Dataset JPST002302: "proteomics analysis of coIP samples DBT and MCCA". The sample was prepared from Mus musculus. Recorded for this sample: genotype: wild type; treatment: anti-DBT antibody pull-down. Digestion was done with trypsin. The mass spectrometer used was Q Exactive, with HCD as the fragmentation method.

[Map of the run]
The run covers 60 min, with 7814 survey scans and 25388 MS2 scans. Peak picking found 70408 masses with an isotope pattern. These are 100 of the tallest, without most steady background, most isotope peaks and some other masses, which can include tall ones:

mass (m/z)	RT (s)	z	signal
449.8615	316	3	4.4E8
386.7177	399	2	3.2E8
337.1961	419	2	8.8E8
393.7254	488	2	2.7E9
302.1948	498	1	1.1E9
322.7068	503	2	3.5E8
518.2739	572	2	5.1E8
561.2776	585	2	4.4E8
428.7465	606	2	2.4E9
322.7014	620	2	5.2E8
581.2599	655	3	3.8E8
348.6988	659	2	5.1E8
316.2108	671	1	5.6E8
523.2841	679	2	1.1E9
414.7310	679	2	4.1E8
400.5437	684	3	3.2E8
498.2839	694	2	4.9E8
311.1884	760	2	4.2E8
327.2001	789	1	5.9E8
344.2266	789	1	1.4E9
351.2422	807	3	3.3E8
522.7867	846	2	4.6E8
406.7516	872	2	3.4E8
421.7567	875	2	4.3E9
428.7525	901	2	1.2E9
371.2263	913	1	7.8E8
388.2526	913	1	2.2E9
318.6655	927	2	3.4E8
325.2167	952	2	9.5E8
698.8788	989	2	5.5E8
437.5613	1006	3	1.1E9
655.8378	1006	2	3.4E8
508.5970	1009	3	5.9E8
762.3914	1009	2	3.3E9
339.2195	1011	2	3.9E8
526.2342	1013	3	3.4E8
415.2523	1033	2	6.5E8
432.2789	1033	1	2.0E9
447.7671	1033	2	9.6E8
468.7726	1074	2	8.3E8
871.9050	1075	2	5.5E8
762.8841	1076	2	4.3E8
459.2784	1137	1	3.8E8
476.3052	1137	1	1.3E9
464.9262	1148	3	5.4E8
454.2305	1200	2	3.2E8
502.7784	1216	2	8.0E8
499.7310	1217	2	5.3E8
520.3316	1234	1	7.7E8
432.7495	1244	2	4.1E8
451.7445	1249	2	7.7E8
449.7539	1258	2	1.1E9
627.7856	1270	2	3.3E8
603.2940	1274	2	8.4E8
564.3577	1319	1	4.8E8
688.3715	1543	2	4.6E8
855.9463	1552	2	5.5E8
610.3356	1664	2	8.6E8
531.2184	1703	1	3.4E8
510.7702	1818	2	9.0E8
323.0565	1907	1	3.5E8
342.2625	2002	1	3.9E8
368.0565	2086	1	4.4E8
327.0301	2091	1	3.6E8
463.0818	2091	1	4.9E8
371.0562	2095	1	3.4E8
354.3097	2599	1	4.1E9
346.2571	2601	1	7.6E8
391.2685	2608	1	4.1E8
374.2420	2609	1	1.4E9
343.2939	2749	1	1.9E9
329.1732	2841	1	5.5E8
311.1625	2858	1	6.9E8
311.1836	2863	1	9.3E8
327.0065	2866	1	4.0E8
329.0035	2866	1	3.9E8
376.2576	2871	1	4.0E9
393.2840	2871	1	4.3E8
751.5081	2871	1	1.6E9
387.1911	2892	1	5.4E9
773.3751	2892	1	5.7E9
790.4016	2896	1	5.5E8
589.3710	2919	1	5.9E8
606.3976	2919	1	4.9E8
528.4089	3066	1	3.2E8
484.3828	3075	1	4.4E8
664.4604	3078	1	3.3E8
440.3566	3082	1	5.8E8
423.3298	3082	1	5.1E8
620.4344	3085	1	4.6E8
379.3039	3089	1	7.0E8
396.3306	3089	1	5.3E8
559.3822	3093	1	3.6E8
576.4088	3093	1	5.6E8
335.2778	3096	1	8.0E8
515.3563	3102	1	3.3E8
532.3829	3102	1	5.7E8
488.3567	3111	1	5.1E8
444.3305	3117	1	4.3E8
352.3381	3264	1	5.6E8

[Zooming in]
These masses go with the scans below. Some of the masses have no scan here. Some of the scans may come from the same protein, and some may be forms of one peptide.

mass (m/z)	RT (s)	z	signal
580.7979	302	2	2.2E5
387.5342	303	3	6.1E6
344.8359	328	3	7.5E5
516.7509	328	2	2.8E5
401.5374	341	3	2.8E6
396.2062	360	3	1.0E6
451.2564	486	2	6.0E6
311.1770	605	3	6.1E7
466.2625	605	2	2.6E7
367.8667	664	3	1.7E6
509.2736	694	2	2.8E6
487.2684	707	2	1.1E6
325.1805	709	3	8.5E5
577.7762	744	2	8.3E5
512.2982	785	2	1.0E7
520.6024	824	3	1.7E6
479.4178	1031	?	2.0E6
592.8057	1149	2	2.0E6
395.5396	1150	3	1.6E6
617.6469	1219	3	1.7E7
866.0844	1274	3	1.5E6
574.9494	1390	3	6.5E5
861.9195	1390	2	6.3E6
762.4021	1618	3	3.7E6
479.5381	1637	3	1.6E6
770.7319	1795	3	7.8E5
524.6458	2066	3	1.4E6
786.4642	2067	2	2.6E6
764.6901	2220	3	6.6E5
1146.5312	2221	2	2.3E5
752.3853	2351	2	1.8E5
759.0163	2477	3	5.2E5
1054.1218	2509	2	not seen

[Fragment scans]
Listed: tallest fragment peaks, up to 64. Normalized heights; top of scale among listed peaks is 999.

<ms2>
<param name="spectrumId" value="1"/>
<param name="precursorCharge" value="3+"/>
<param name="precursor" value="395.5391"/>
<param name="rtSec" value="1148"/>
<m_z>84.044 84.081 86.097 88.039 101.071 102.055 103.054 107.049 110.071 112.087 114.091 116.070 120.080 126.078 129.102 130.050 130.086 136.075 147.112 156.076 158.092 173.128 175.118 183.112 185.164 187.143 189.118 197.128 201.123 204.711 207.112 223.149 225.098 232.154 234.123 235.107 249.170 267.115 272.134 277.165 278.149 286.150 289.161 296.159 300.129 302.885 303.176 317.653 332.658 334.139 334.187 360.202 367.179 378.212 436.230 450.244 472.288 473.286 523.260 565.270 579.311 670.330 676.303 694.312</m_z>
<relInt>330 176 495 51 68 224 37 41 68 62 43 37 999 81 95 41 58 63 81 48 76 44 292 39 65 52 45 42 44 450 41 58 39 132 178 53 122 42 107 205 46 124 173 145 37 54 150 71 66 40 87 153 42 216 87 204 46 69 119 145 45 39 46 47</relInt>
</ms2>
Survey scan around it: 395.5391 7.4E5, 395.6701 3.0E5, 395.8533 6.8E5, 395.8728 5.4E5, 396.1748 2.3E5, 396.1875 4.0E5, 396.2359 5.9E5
Fragment annotation: 175.118 = y1; 303.176 = y2; 450.244 = y3; 565.270 = y4; 694.312 = y5; 523.260 = y8^2; 277.165 = b2; 378.212 = b3; 158.092 = y1-NH3; 286.150 = y2-NH3; 676.303 = y5-H2O; 360.202 = b3-H2O; 473.286 = b4-H2O; 249.170 = a2; 84.044 = immonium E-H2O; 86.097 = immonium L/I; 88.039 = immonium D; 101.071 = immonium Q; 102.055 = immonium E; 110.071 = immonium H; 112.087 = immonium R-NH3; 120.080 = immonium F
Top hit: (+26)-IHTLEDFQR
Est. probability: 90%
Protein: 3-hydroxyacyl-CoA dehydrogenase type-2 (Hsd17b10, O08756)

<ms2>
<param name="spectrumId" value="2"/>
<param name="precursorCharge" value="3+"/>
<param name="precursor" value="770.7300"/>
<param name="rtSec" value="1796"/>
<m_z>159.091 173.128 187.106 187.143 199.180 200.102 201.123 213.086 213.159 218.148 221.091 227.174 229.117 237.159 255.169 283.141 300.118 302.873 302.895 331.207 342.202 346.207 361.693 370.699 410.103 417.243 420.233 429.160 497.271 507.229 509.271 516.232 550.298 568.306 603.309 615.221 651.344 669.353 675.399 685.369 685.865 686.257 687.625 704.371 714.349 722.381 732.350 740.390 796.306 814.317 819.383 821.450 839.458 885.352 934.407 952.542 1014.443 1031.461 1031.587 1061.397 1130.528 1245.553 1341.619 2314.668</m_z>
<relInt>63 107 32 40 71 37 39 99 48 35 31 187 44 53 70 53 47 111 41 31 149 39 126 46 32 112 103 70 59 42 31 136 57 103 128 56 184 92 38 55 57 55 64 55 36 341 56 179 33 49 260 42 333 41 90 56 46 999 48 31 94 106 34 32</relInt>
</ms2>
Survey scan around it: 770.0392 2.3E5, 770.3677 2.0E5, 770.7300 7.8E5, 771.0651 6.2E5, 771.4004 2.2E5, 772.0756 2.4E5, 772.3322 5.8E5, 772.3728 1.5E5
Fragment annotation: 218.148 = y2; 346.207 = y3; 417.243 = y4; 603.309 = y6; 732.350 = y7; 819.383 = y8; 934.407 = y9; 1031.461 = y10; 516.232 = y10^2; 1130.528 = y11; 1245.553 = y12; 255.169 = b2; 497.271 = b5; 568.306 = b6; 669.353 = b7; 740.390 = b8; 839.458 = b9; 952.542 = b10; 201.123 = y2-NH3; 507.229 = y10-H2O^2; 1341.619 = y13-NH3; 237.159 = b2-H2O; 550.298 = b6-H2O; 651.344 = b7-H2O; 722.381 = b8-H2O; 821.450 = b9-H2O; 227.174 = a2; 200.102 = int AQ; 213.086 = int PD; 213.159 = int VL; 229.117 = int LD; 300.118 = int PDS; 342.202 = int LLD; 429.160 = int PDSE; 615.221 = int PDSEGE
Top hit: (ac)-LVGQGATAVLLDVPDSEGEAQAK
Est. probability: 60%
Other possibilities: anything else (40%)
Protein: a variant or close relative of 3-hydroxyacyl-CoA dehydrogenase type-2 (Hsd17b10, O08756), if the peptide is right

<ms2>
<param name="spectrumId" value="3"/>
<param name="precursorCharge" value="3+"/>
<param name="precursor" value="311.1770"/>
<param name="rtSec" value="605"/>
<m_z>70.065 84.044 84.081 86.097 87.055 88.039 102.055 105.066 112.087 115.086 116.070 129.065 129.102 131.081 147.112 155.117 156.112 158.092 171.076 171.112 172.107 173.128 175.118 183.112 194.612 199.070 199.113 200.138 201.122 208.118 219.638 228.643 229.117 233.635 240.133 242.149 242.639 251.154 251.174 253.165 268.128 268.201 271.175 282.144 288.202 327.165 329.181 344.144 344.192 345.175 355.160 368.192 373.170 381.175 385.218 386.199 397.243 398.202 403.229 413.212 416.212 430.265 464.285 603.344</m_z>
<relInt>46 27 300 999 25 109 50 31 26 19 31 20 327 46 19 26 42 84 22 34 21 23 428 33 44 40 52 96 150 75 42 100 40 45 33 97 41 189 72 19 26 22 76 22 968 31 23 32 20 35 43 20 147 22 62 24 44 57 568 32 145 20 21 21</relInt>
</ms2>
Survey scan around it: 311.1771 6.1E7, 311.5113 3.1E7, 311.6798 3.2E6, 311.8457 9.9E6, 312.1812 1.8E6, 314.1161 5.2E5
Fragment annotation: 175.118 = y1; 288.202 = y2; 403.229 = y3; 603.344 = y5; 200.138 = b2; 329.181 = b3; 416.212 = b4; 158.092 = y1-NH3; 271.175 = y2-NH3; 385.218 = y3-H2O; 386.199 = y3-NH3; 183.112 = b2-NH3; 398.202 = b4-H2O; 173.128 = int SL-CO; 201.122 = int SL; 229.117 = int LD; 327.165 = int KES-H2O; 345.175 = int KES; 84.044 = immonium E-H2O; 84.081 = immonium K-NH3; 86.097 = immonium L/I; 88.039 = immonium D; 102.055 = immonium E; 112.087 = immonium R-NH3
Top hit: AKESLDLR
Est. probability: 98%
Protein: Troponin I, cardiac muscle (Tnni3, P48787)

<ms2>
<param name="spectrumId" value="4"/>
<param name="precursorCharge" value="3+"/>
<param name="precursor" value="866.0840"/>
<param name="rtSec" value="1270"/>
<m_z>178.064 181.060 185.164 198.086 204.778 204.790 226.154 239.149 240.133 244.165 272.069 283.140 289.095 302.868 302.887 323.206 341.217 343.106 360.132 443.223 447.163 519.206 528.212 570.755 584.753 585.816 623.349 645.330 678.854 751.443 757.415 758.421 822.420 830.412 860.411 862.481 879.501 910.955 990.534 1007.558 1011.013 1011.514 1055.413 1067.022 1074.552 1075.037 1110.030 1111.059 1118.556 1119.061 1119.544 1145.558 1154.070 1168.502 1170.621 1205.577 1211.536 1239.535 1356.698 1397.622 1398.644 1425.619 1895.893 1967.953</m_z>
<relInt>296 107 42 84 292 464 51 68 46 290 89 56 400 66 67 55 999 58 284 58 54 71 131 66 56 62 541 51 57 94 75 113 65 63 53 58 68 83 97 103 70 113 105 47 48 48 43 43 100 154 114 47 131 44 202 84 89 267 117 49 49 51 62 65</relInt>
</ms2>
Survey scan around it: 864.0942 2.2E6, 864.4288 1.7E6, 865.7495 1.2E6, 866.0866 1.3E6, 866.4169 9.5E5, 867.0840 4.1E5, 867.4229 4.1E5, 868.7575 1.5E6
Fragment annotation: 1007.558 = y8; 1168.502 = b13; 1239.535 = b14; 990.534 = y8-NH3
Top hit: GPPLGGGEGETESADTMPFVM(ox)LTRK picked at isotope +3
Est. probability: 40%
Other possibilities: anything else (60%)
Protein: Regulator of nonsense transcripts 2 (Upf2, A2AT37), if the peptide is right

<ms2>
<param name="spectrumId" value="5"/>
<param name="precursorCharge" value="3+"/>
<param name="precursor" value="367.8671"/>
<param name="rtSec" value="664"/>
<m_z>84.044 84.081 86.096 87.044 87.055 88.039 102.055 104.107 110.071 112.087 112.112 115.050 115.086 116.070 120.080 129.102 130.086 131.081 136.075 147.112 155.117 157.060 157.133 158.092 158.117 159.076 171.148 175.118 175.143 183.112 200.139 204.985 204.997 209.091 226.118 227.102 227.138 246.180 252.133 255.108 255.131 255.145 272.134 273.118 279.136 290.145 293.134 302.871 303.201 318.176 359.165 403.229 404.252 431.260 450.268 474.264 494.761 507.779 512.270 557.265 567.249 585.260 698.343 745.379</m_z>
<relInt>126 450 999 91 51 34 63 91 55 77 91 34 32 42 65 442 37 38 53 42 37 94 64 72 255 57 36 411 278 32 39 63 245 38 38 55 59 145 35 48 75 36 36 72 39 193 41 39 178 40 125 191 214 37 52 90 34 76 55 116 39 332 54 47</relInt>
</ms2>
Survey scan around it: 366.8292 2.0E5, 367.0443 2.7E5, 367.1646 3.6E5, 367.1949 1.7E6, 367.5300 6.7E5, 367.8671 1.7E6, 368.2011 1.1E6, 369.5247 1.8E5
Fragment annotation: -
Top hit: no reliable match

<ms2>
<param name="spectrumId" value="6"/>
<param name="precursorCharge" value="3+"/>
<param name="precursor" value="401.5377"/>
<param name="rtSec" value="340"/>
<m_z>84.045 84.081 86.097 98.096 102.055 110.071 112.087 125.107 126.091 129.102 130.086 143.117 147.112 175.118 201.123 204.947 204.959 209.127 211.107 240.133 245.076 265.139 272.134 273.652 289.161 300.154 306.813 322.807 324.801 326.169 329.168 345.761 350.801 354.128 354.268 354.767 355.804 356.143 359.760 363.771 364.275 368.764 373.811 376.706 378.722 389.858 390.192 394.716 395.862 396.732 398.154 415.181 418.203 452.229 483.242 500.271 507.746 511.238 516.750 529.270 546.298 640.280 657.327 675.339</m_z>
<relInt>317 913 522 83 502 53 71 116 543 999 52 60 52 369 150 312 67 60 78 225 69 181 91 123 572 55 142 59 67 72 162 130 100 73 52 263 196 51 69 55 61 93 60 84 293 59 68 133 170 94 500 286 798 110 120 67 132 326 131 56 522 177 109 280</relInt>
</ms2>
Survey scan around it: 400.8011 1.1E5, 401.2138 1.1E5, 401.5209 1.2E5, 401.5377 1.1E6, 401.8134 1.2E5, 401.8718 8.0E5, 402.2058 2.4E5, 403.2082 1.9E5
Fragment annotation: 175.118 = y1; 289.161 = y2; 418.203 = y3; 546.298 = y4; 273.652 = y4^2; 675.339 = y5; 394.716 = y6^2; 452.229 = y7^2; 516.750 = y8^2; 300.154 = b2; 415.181 = b3; 272.134 = y2-NH3; 529.270 = y4-NH3; 265.139 = y4-NH3^2; 657.327 = y5-H2O; 329.168 = y5-H2O^2; 507.746 = y8-H2O^2; 398.154 = b3-NH3; 511.238 = b4-NH3; 640.280 = b5-NH3; 143.117 = a1; 395.862 = parent-NH3^3; 245.076 = int ED; 500.271 = int IEKE; 84.045 = immonium E-H2O; 84.081 = immonium K-NH3; 86.097 = immonium L/I; 102.055 = immonium E; 112.087 = immonium R-NH3
Top hit: (ac)-KEDIEKENR
Est. probability: 80%
Other possibilities: anything else (20%)
Protein: Troponin I, cardiac muscle (Tnni3, P48787), if the peptide is right

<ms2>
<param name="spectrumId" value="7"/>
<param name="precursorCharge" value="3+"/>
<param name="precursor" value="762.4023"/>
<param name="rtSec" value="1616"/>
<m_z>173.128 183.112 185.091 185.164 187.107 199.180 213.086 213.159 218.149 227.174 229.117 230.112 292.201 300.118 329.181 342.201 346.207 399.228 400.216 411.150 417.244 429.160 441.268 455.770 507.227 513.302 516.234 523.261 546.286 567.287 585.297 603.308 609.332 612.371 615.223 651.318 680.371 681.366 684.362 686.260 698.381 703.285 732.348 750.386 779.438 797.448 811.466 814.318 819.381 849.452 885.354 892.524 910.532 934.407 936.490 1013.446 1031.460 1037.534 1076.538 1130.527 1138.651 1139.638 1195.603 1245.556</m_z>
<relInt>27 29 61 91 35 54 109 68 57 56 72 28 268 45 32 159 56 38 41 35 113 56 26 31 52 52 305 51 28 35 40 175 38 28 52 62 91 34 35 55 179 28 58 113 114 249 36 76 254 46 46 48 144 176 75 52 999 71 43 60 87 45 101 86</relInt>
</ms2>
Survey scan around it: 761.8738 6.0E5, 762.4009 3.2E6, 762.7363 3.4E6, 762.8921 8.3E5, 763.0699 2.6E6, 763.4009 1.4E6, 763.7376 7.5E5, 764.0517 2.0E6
Fragment annotation: 218.149 = y2; 346.207 = y3; 213.159 = b2; 698.381 = b8; 797.448 = b9; 910.532 = b10; 1138.651 = b12; 329.181 = y3-NH3; 609.332 = b7-H2O; 680.371 = b8-H2O; 779.438 = b9-H2O; 892.524 = b10-H2O; 185.164 = a2; 230.112 = int GAT; 300.118 = int PDS; 342.201 = int LLD; 429.160 = int PDSE; 441.268 = int VLLD; 615.223 = int PDSEGE
Top hit: LVGQGATAVLLDVPDSEGESQAK picked at isotope +1
Est. probability: 90%
Protein: 3-hydroxyacyl-CoA dehydrogenase type-2 (Hsd17b10, O08756)

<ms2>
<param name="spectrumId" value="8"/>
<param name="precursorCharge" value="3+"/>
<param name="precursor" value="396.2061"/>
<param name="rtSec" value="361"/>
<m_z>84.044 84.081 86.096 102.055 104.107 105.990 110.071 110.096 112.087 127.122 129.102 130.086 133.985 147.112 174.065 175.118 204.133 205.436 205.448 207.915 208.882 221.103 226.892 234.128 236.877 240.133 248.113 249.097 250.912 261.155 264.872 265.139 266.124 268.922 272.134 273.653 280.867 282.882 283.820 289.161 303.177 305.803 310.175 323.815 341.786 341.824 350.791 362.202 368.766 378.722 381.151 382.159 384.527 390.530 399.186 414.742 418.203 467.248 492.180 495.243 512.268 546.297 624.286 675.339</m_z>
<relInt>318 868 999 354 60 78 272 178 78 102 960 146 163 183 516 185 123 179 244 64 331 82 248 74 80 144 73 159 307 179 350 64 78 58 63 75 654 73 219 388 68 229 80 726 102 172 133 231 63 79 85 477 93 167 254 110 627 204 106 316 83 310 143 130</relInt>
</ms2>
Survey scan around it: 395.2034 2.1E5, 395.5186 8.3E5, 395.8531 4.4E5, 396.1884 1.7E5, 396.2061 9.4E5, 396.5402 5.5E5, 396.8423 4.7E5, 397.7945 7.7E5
Fragment annotation: -
Top hit: unknown

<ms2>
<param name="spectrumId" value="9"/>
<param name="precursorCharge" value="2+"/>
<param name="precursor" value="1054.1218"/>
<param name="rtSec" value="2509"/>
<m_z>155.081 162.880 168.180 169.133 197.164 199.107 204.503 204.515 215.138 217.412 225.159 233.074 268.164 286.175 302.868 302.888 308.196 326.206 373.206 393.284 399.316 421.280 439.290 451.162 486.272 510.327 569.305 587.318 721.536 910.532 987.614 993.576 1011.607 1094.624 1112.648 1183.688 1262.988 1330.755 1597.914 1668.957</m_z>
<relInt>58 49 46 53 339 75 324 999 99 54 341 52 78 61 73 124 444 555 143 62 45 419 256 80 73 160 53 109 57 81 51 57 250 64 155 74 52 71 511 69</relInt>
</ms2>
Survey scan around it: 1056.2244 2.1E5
Fragment annotation: 373.206 = y3; 1011.607 = y9; 1112.648 = y10; 1183.688 = y11; 1330.755 = y12; 1597.914 = y15; 1668.957 = y16; 225.159 = b2; 326.206 = b3; 439.290 = b4; 510.327 = b5; 308.196 = b3-H2O; 421.280 = b4-H2O; 197.164 = a2; 155.081 = int PG; 199.107 = int TP; 215.138 = int TI; 268.164 = int PGL; 286.175 = int TIA; 486.272 = int PGLFA; 587.318 = int PGLFAT
Top hit: (+26)-VVTIAPGLFATPLLTTLPEK
Est. probability: 40%
Other possibilities: anything else (60%)
Protein: 3-hydroxyacyl-CoA dehydrogenase type-2 (Hsd17b10, O08756), if the peptide is right

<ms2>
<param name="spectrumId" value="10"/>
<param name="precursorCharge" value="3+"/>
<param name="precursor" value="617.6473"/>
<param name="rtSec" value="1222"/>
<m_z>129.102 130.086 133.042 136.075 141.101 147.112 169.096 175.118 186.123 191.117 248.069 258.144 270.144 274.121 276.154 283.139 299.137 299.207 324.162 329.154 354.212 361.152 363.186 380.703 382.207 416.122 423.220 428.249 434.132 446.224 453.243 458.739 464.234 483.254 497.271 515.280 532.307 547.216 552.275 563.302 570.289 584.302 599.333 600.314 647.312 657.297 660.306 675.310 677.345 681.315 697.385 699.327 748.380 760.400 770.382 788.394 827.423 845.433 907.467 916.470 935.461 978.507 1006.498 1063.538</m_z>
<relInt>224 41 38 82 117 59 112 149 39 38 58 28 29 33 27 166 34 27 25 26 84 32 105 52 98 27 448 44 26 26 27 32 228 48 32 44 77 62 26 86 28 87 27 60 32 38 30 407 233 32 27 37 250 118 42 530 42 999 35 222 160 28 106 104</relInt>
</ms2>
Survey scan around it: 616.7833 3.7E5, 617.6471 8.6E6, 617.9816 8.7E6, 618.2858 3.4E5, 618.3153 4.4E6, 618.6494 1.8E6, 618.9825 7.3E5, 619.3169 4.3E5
Fragment annotation: 147.112 = y1; 276.154 = y2; 363.186 = y3; 464.234 = y4; 563.302 = y5; 677.345 = y6; 748.380 = y7; 845.433 = y8; 423.220 = y8^2; 916.470 = y9; 458.739 = y9^2; 1063.538 = y10; 299.207 = b3; 428.249 = b4; 515.280 = b5; 258.144 = b5^2; 675.310 = b6; 788.394 = b7; 935.461 = b8; 1006.498 = b9; 552.275 = b10^2; 129.102 = y1-H2O; 130.086 = y1-NH3; 446.224 = y4-H2O; 827.423 = y8-H2O; 141.101 = b3-H2O^2; 497.271 = b5-H2O; 657.297 = b6-H2O; 329.154 = b6-H2O^2; 770.382 = b7-H2O; 647.312 = a6; 760.400 = a7; 907.467 = a8; 978.507 = a9; 169.096 = int AP; 248.069 = int SC(cam); 274.121 = int C(cam)I; 283.139 = int PAN; 361.152 = int SC(cam)I; 382.207 = int PANV; 434.132 = int GESC(cam); 483.254 = int PANVT; 570.289 = int PANVTS; 133.042 = immonium C(cam)
Top hit: KLGESC(cam)IFAPANVTSEK
Est. probability: 99%
Protein: 3-hydroxyacyl-CoA dehydrogenase type-2 (Hsd17b10, O08756)

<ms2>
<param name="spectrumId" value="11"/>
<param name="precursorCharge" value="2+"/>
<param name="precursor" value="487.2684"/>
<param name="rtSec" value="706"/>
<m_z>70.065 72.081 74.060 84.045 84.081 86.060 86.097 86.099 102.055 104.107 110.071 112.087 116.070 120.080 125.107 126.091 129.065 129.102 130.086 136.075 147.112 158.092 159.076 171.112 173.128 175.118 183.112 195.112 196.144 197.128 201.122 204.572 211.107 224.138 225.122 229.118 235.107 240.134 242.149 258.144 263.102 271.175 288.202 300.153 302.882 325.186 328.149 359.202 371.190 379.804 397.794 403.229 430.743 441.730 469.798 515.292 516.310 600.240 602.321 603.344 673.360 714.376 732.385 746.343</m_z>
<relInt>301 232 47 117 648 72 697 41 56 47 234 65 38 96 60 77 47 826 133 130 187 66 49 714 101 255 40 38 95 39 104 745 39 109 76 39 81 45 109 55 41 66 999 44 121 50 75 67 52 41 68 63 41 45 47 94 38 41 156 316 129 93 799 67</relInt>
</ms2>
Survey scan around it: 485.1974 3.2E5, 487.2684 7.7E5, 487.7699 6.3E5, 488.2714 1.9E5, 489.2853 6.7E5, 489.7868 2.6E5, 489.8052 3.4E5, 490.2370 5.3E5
Relative to scan 3, this peptide measures about 42.01 Da heavier. Recurring here: scan 3's y1, y2, y3 and y5. Moved by the same mass: scan 3's b2 to 242.149, b3 to 371.190.
Fragment annotation: 175.118 = y1; 288.202 = y2; 403.229 = y3; 516.310 = y4; 603.344 = y5; 732.385 = y6; 430.743 = y7^2; 242.149 = b2; 371.190 = b3; 158.092 = y1-NH3; 271.175 = y2-NH3; 714.376 = y6-H2O; 224.138 = b2-H2O; 225.122 = b2-NH3; 86.060 = a1; 84.045 = immonium E-H2O; 84.081 = immonium K-NH3; 86.097 = immonium L/I; 102.055 = immonium E; 112.087 = immonium R-NH3
Top hit: (ac)-AKESLDLR
Est. probability: 85%
Other possibilities: anything else (15%)
Protein: Troponin I, cardiac muscle (Tnni3, P48787)

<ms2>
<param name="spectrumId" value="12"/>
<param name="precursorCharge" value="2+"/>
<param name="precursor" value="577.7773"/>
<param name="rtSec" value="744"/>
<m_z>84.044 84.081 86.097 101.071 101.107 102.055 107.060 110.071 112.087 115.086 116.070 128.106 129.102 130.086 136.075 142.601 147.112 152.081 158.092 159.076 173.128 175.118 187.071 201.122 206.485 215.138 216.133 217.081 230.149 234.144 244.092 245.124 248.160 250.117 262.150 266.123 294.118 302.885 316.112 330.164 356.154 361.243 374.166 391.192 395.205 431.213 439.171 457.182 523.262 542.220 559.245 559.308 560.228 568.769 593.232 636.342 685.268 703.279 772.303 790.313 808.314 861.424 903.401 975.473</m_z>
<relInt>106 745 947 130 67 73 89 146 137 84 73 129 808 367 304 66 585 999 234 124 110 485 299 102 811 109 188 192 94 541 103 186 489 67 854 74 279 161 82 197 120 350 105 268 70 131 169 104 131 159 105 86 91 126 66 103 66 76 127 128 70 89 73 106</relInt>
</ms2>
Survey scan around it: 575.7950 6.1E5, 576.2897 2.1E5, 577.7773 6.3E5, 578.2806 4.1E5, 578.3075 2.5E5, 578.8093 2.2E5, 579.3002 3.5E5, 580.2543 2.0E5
Fragment annotation: 147.112 = y1; 234.144 = y2; 861.424 = y7; 431.213 = y7^2; 975.473 = y8; 294.118 = b2; 457.182 = b3; 808.314 = b6; 129.102 = y1-H2O; 130.086 = y1-NH3; 216.133 = y2-H2O; 439.171 = b3-H2O; 703.279 = b5-H2O; 790.313 = b6-H2O; 903.401 = b7-H2O; 152.081 = a1; 266.123 = a2; 568.769 = parent-H2O^2; 542.220 = int NYYT; 84.081 = immonium K-NH3; 86.097 = immonium L/I; 101.107 = immonium K; 110.071 = immonium H; 136.075 = immonium Y
Top hit: (ac)-HNYYTSISK
Est. probability: 85%
Other possibilities: anything else (15%)
Protein: Phosphoglycerate mutase 2 (Pgam2, O70250)

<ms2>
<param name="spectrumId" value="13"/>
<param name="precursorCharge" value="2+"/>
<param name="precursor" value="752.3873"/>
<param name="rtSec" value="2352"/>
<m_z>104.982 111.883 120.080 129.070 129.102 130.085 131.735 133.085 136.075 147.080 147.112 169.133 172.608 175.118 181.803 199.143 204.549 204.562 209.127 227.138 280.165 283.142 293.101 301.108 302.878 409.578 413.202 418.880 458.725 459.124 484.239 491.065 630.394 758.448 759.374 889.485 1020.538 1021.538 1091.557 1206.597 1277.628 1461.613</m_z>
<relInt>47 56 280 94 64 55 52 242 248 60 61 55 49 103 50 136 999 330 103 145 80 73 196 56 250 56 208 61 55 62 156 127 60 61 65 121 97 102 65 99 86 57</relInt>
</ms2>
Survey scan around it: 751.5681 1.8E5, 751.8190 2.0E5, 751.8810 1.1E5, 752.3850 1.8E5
Fragment annotation: 175.118 = y1; 630.394 = y6; 758.448 = y7; 889.485 = y8; 1020.538 = y9; 1091.557 = y10; 1206.597 = y11; 1277.628 = y12; 227.138 = b2; 413.202 = b4; 484.239 = b5; 209.127 = b2-H2O; 280.165 = b3-H2O; 199.143 = a2; 1021.538 = y9 M+1
Top hit: (+26)-ISADAMMQALLGTR
Est. probability: 85%
Other possibilities: anything else (15%)
Protein: Troponin I, cardiac muscle (Tnni3, P48787)

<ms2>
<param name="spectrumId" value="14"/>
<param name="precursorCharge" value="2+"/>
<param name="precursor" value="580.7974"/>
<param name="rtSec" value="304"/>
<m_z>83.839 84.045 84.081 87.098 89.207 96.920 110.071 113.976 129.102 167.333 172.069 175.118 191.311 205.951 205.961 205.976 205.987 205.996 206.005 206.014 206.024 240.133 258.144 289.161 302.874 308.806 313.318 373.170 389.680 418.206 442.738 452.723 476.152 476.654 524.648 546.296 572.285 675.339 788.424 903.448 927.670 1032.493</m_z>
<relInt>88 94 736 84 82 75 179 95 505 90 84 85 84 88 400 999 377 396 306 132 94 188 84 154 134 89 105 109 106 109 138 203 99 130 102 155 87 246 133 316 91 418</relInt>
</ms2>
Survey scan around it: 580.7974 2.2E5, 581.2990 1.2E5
Fragment annotation: 175.118 = y1; 289.161 = y2; 418.206 = y3; 546.296 = y4; 675.339 = y5; 788.424 = y6; 903.448 = y7; 1032.493 = y8; 258.144 = b2; 373.170 = b3; 240.133 = b2-H2O; 572.285 = parent-NH3^2; 84.045 = immonium E-H2O; 84.081 = immonium K-NH3
Top hit: KEDIEKENR
Est. probability: 99%
Protein: Troponin I, cardiac muscle (Tnni3, P48787)

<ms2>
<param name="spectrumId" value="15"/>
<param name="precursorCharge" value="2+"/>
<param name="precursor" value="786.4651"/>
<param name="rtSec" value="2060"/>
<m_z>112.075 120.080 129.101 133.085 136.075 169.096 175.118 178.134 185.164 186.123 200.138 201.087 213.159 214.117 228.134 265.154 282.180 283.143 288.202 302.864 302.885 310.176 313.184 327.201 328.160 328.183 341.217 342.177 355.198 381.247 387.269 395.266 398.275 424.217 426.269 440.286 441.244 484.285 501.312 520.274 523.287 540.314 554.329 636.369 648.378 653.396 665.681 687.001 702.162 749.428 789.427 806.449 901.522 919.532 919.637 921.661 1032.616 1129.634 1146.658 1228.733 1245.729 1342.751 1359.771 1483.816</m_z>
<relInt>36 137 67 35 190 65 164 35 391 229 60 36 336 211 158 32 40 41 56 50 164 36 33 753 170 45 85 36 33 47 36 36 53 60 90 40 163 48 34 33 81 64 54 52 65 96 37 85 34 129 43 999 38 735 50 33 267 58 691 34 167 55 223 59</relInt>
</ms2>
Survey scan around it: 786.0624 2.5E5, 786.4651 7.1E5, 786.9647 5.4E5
Fragment annotation: 175.118 = y1; 288.202 = y2; 387.269 = y3; 501.312 = y4; 648.378 = y5; 749.428 = y6; 806.449 = y7; 919.532 = y8; 1032.616 = y9; 1146.658 = y10; 1245.729 = y11; 1359.771 = y12; 213.159 = b2; 327.201 = b3; 426.269 = b4; 540.314 = b5; 653.396 = b6; 484.285 = y4-NH3; 789.427 = y7-NH3; 901.522 = y8-H2O; 1129.634 = y10-NH3; 1342.751 = y12-NH3; 310.176 = b3-NH3; 523.287 = b5-NH3; 636.369 = b6-NH3; 185.164 = a2; 398.275 = a4; 186.123 = int NV-CO; 200.138 = int IN-CO; 214.117 = int NV; 228.134 = int IN; 328.160 = int NVN; 341.217 = int NLI; 440.286 = int VNLI; 441.244 = int INVN; 120.080 = immonium F
Top hit: VINVNLIGTFNVIR
Est. probability: 99%
Protein: 3-hydroxyacyl-CoA dehydrogenase type-2 (Hsd17b10, O08756)

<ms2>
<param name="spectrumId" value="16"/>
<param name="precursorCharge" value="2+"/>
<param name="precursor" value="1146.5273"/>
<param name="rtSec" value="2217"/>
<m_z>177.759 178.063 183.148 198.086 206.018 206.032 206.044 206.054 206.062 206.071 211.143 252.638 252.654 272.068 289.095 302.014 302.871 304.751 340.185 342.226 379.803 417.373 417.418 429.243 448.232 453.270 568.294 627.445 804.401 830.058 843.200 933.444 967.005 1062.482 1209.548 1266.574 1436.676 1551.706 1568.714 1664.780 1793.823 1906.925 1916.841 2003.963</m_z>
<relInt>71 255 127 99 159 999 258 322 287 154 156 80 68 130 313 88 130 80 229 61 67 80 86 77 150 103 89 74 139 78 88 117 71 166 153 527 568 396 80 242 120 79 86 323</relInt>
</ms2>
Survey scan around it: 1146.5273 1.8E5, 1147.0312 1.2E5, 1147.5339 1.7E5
Fragment annotation: 448.232 = y3; 804.401 = y6; 933.444 = y7; 1062.482 = y8; 1209.548 = y9; 1266.574 = y10; 1436.676 = y12; 1551.706 = y13; 1664.780 = y14; 1793.823 = y15; 1906.925 = y16; 2003.963 = y17; 289.095 = b2; 272.068 = b2-NH3; 183.148 = int PL-CO; 211.143 = int PL; 340.185 = int PLE; 453.270 = int PLEL; 568.294 = int PLELD
Top hit: C(cam)QPLELDGLGFEELQDLC(cam)R
Est. probability: 99%
Protein: Troponin I, cardiac muscle (Tnni3, P48787)

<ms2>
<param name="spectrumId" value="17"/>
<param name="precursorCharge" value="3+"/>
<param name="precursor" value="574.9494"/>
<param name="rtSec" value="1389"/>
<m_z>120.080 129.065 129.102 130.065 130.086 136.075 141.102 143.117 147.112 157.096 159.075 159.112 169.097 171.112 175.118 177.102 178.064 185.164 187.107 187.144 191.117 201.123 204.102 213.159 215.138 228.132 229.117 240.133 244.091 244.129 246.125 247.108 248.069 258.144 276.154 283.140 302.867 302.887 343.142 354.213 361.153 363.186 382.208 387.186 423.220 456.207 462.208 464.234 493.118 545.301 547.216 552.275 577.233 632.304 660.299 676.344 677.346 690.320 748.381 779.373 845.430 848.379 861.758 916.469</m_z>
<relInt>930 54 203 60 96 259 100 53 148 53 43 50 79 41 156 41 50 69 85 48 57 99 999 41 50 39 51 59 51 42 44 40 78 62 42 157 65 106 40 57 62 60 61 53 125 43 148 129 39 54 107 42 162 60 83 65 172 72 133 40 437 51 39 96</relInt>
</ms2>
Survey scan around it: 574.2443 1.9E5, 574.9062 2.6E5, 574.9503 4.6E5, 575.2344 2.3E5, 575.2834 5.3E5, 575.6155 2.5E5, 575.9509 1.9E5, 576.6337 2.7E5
Against scan 10, this peptide measures about 128.09 Da lighter. Recurring here: that scan's y2, y3, y4, y6, y7, y8, y8^2 and y9. Shifted by that mass: that scan's b3 to 171.112 (b2 here), b5 to 387.186 (b4 here), b6 to 547.216 (b5 here), b7 to 660.299 (b6 here).
Fragment annotation: 147.112 = y1; 276.154 = y2; 363.186 = y3; 464.234 = y4; 677.346 = y6; 748.381 = y7; 845.430 = y8; 423.220 = y8^2; 916.469 = y9; 171.112 = b2; 387.186 = b4; 547.216 = b5; 660.299 = b6; 129.102 = y1-H2O; 130.086 = y1-NH3; 258.144 = y2-H2O; 143.117 = a2; 632.304 = a6; 240.133 = int APA; 283.140 = int PAN; 343.142 = int SC(cam)I-H2O; 361.153 = int SC(cam)I; 382.208 = int PANV; 120.080 = immonium F
Top hit: LGESC(cam)IFAPANVTSEK
Est. probability: 99%
Protein: 3-hydroxyacyl-CoA dehydrogenase type-2 (Hsd17b10, O08756)

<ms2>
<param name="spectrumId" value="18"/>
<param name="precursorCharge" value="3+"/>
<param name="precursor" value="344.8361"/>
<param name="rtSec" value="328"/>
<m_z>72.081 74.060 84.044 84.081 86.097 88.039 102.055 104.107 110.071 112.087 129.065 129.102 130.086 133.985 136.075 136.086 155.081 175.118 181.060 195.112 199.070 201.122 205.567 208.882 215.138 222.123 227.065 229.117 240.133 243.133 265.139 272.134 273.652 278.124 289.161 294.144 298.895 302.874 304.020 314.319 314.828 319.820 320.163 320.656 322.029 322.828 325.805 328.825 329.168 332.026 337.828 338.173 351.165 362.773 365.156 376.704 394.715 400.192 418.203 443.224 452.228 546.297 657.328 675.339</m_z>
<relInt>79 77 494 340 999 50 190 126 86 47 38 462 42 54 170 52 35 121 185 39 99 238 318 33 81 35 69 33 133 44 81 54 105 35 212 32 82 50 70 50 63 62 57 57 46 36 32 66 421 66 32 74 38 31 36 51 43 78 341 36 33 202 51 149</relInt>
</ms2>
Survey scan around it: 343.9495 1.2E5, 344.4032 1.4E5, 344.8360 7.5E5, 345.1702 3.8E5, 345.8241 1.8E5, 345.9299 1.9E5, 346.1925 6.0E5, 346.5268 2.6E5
Relative to scan 14, this peptide measures about 128.09 Da lighter. Shared peaks include that scan's y1, y2, y3, y4 and y5.
Fragment annotation: 175.118 = y1; 289.161 = y2; 418.203 = y3; 546.297 = y4; 273.652 = y4^2; 675.339 = y5; 338.173 = y5^2; 394.715 = y6^2; 452.228 = y7^2; 272.134 = y2-NH3; 400.192 = y3-H2O; 265.139 = y4-NH3^2; 657.328 = y5-H2O; 329.168 = y5-H2O^2; 443.224 = y7-H2O^2; 227.065 = b2-H2O; 102.055 = a1; 201.122 = int DI-CO; 215.138 = int IE-CO; 229.117 = int DI; 243.133 = int IE; 84.044 = immonium E-H2O; 84.081 = immonium K-NH3; 86.097 = immonium L/I; 88.039 = immonium D; 112.087 = immonium R-NH3
Top hit: EDIEKENR
Est. probability: 99%
Protein: Troponin I, cardiac muscle (Tnni3, P48787)

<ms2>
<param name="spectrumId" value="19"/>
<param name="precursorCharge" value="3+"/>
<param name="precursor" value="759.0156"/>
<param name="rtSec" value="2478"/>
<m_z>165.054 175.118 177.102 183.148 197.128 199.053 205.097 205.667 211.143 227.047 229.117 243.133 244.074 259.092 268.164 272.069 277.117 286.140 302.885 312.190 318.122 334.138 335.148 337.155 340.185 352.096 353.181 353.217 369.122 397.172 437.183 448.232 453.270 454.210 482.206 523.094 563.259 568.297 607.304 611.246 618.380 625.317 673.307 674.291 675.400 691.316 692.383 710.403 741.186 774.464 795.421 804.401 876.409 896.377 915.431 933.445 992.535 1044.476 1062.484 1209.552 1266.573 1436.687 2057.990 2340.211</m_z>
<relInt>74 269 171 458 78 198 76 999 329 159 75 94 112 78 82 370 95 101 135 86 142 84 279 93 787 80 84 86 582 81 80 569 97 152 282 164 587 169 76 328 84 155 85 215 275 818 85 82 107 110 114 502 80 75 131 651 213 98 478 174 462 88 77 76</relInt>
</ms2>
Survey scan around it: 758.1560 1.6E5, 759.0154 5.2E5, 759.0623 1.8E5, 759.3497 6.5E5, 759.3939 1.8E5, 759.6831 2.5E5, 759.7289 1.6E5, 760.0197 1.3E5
Against scan 16, this peptide measures about 17.02 Da lighter. The peaks in common include scan 16's y3, y6, y7, y8, y9, y10 and y12.
Fragment annotation: 175.118 = y1; 335.148 = y2; 448.232 = y3; 563.259 = y4; 691.316 = y5; 804.401 = y6; 933.445 = y7; 1062.484 = y8; 1209.552 = y9; 1266.573 = y10; 1436.687 = y12; 272.069 = b2; 369.122 = b3; 482.206 = b4; 611.246 = b5; 896.377 = b8; 318.122 = y2-NH3; 673.307 = y5-H2O; 674.291 = y5-NH3; 337.155 = y5-H2O^2; 915.431 = y7-H2O; 1044.476 = y8-H2O; 352.096 = b3-NH3; 244.074 = a2; 454.210 = a4; 177.102 = int GF-CO; 183.148 = int PL-CO; 205.097 = int GF; 211.143 = int PL; 229.117 = int LD; 243.133 = int LE; 259.092 = int EE; 277.117 = int FE; 286.140 = int LDG; 334.138 = int GFE; 340.185 = int PLE; 453.270 = int PLEL; 568.297 = int PLELD; 625.317 = int PLELDG
Top hit: C(cam)Q(-nh3)PLELDGLGFEELQDLC(cam)R
Est. probability: 75%
Other possibilities: anything else (25%)
Protein: Troponin I, cardiac muscle (Tnni3, P48787), if the peptide is right

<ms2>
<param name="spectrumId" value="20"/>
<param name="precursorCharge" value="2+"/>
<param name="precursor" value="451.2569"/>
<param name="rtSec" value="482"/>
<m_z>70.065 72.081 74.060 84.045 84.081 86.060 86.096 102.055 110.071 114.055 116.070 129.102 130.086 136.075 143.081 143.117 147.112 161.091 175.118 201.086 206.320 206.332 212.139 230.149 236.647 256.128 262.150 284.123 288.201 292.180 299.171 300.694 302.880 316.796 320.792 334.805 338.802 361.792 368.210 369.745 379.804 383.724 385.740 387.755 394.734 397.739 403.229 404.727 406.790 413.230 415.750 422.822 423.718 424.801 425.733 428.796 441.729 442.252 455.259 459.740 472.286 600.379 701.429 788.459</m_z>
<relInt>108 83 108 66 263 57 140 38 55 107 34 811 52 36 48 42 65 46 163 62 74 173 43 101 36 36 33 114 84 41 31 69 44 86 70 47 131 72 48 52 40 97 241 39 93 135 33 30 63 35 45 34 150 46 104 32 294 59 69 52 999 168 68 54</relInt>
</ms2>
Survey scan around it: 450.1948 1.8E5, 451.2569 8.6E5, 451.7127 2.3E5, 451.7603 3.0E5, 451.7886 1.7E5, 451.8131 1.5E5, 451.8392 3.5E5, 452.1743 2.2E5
Fragment annotation: 175.118 = y1; 262.150 = y2; 472.286 = y4; 236.647 = y4^2; 600.379 = y5; 300.694 = y5^2; 701.429 = y6; 788.459 = y7; 394.734 = y7^2; 114.055 = b1; 201.086 = b2; 455.259 = y4-NH3; 292.180 = y5-NH3^2; 284.123 = b3-H2O; 86.060 = a1; 442.252 = parent-H2O^2; 70.065 = immonium P; 74.060 = immonium T; 84.081 = immonium K-NH3; 86.096 = immonium L/I
Top hit: (ac)-ASTKPLSR
Est. probability: 99%
Protein: Oxaloacetate tautomerase FAHD1, mitochondrial (Fahd1, Q8R0F8)

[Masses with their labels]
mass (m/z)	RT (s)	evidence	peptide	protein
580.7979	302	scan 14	KEDIEKENR	Tnni3
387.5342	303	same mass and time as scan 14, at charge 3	KEDIEKENR	Tnni3
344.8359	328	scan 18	EDIEKENR	Tnni3
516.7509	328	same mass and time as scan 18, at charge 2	EDIEKENR	Tnni3
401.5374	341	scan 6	(ac)-KEDIEKENR (uncertain)	Tnni3, if the peptide is right
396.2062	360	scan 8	unknown	-
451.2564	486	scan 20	(ac)-ASTKPLSR	Fahd1
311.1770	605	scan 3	AKESLDLR	Tnni3
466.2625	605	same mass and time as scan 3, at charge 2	AKESLDLR	Tnni3
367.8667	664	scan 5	unknown	-
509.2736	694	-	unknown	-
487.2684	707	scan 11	(ac)-AKESLDLR	Tnni3
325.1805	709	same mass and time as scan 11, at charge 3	(ac)-AKESLDLR	Tnni3
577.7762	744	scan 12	(ac)-HNYYTSISK	Pgam2
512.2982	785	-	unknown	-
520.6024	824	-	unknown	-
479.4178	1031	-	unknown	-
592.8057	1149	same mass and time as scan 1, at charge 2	(+26)-IHTLEDFQR	Hsd17b10
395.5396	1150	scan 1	(+26)-IHTLEDFQR	Hsd17b10
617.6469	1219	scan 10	KLGESC(cam)IFAPANVTSEK	Hsd17b10
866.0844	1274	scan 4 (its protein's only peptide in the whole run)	GPPLGGGEGETESADTMPFVM(ox)LTRK picked at isotope +3 (only a guess)	Upf2, if the peptide is right (rests on one peptide)
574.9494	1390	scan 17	LGESC(cam)IFAPANVTSEK	Hsd17b10
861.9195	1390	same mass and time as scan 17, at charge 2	LGESC(cam)IFAPANVTSEK	Hsd17b10
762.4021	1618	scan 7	LVGQGATAVLLDVPDSEGESQAK picked at isotope +1	Hsd17b10
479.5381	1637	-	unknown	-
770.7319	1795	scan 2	(ac)-LVGQGATAVLLDVPDSEGEAQAK (uncertain)	a variant or close relative of Hsd17b10, if the peptide is right
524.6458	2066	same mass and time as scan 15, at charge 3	VINVNLIGTFNVIR	Hsd17b10
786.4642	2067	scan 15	VINVNLIGTFNVIR	Hsd17b10
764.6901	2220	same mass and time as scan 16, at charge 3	C(cam)QPLELDGLGFEELQDLC(cam)R	Tnni3
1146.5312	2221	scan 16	C(cam)QPLELDGLGFEELQDLC(cam)R	Tnni3
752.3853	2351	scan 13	(+26)-ISADAMMQALLGTR	Tnni3
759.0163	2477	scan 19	C(cam)Q(-nh3)PLELDGLGFEELQDLC(cam)R (uncertain)	Tnni3, if the peptide is right
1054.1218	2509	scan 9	(+26)-VVTIAPGLFATPLLTTLPEK (only a guess)	Hsd17b10, if the peptide is right

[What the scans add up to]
- Scans 1, 7, 10, 15 and 17: 5 peptides of 3-hydroxyacyl-CoA dehydrogenase type-2 (Hsd17b10, O08756). These scans cover residues 30-69 and 108-130 of its 261 residues. Scans 2 and 9 may belong here too.
- Scans 3, 11, 13, 14, 16 and 18: 5 peptides of Troponin I, cardiac muscle (Tnni3, P48787). These scans cover residues 81-99, 150-171 and 179-187 of its 211 residues. Scans 6 and 19 may belong here too.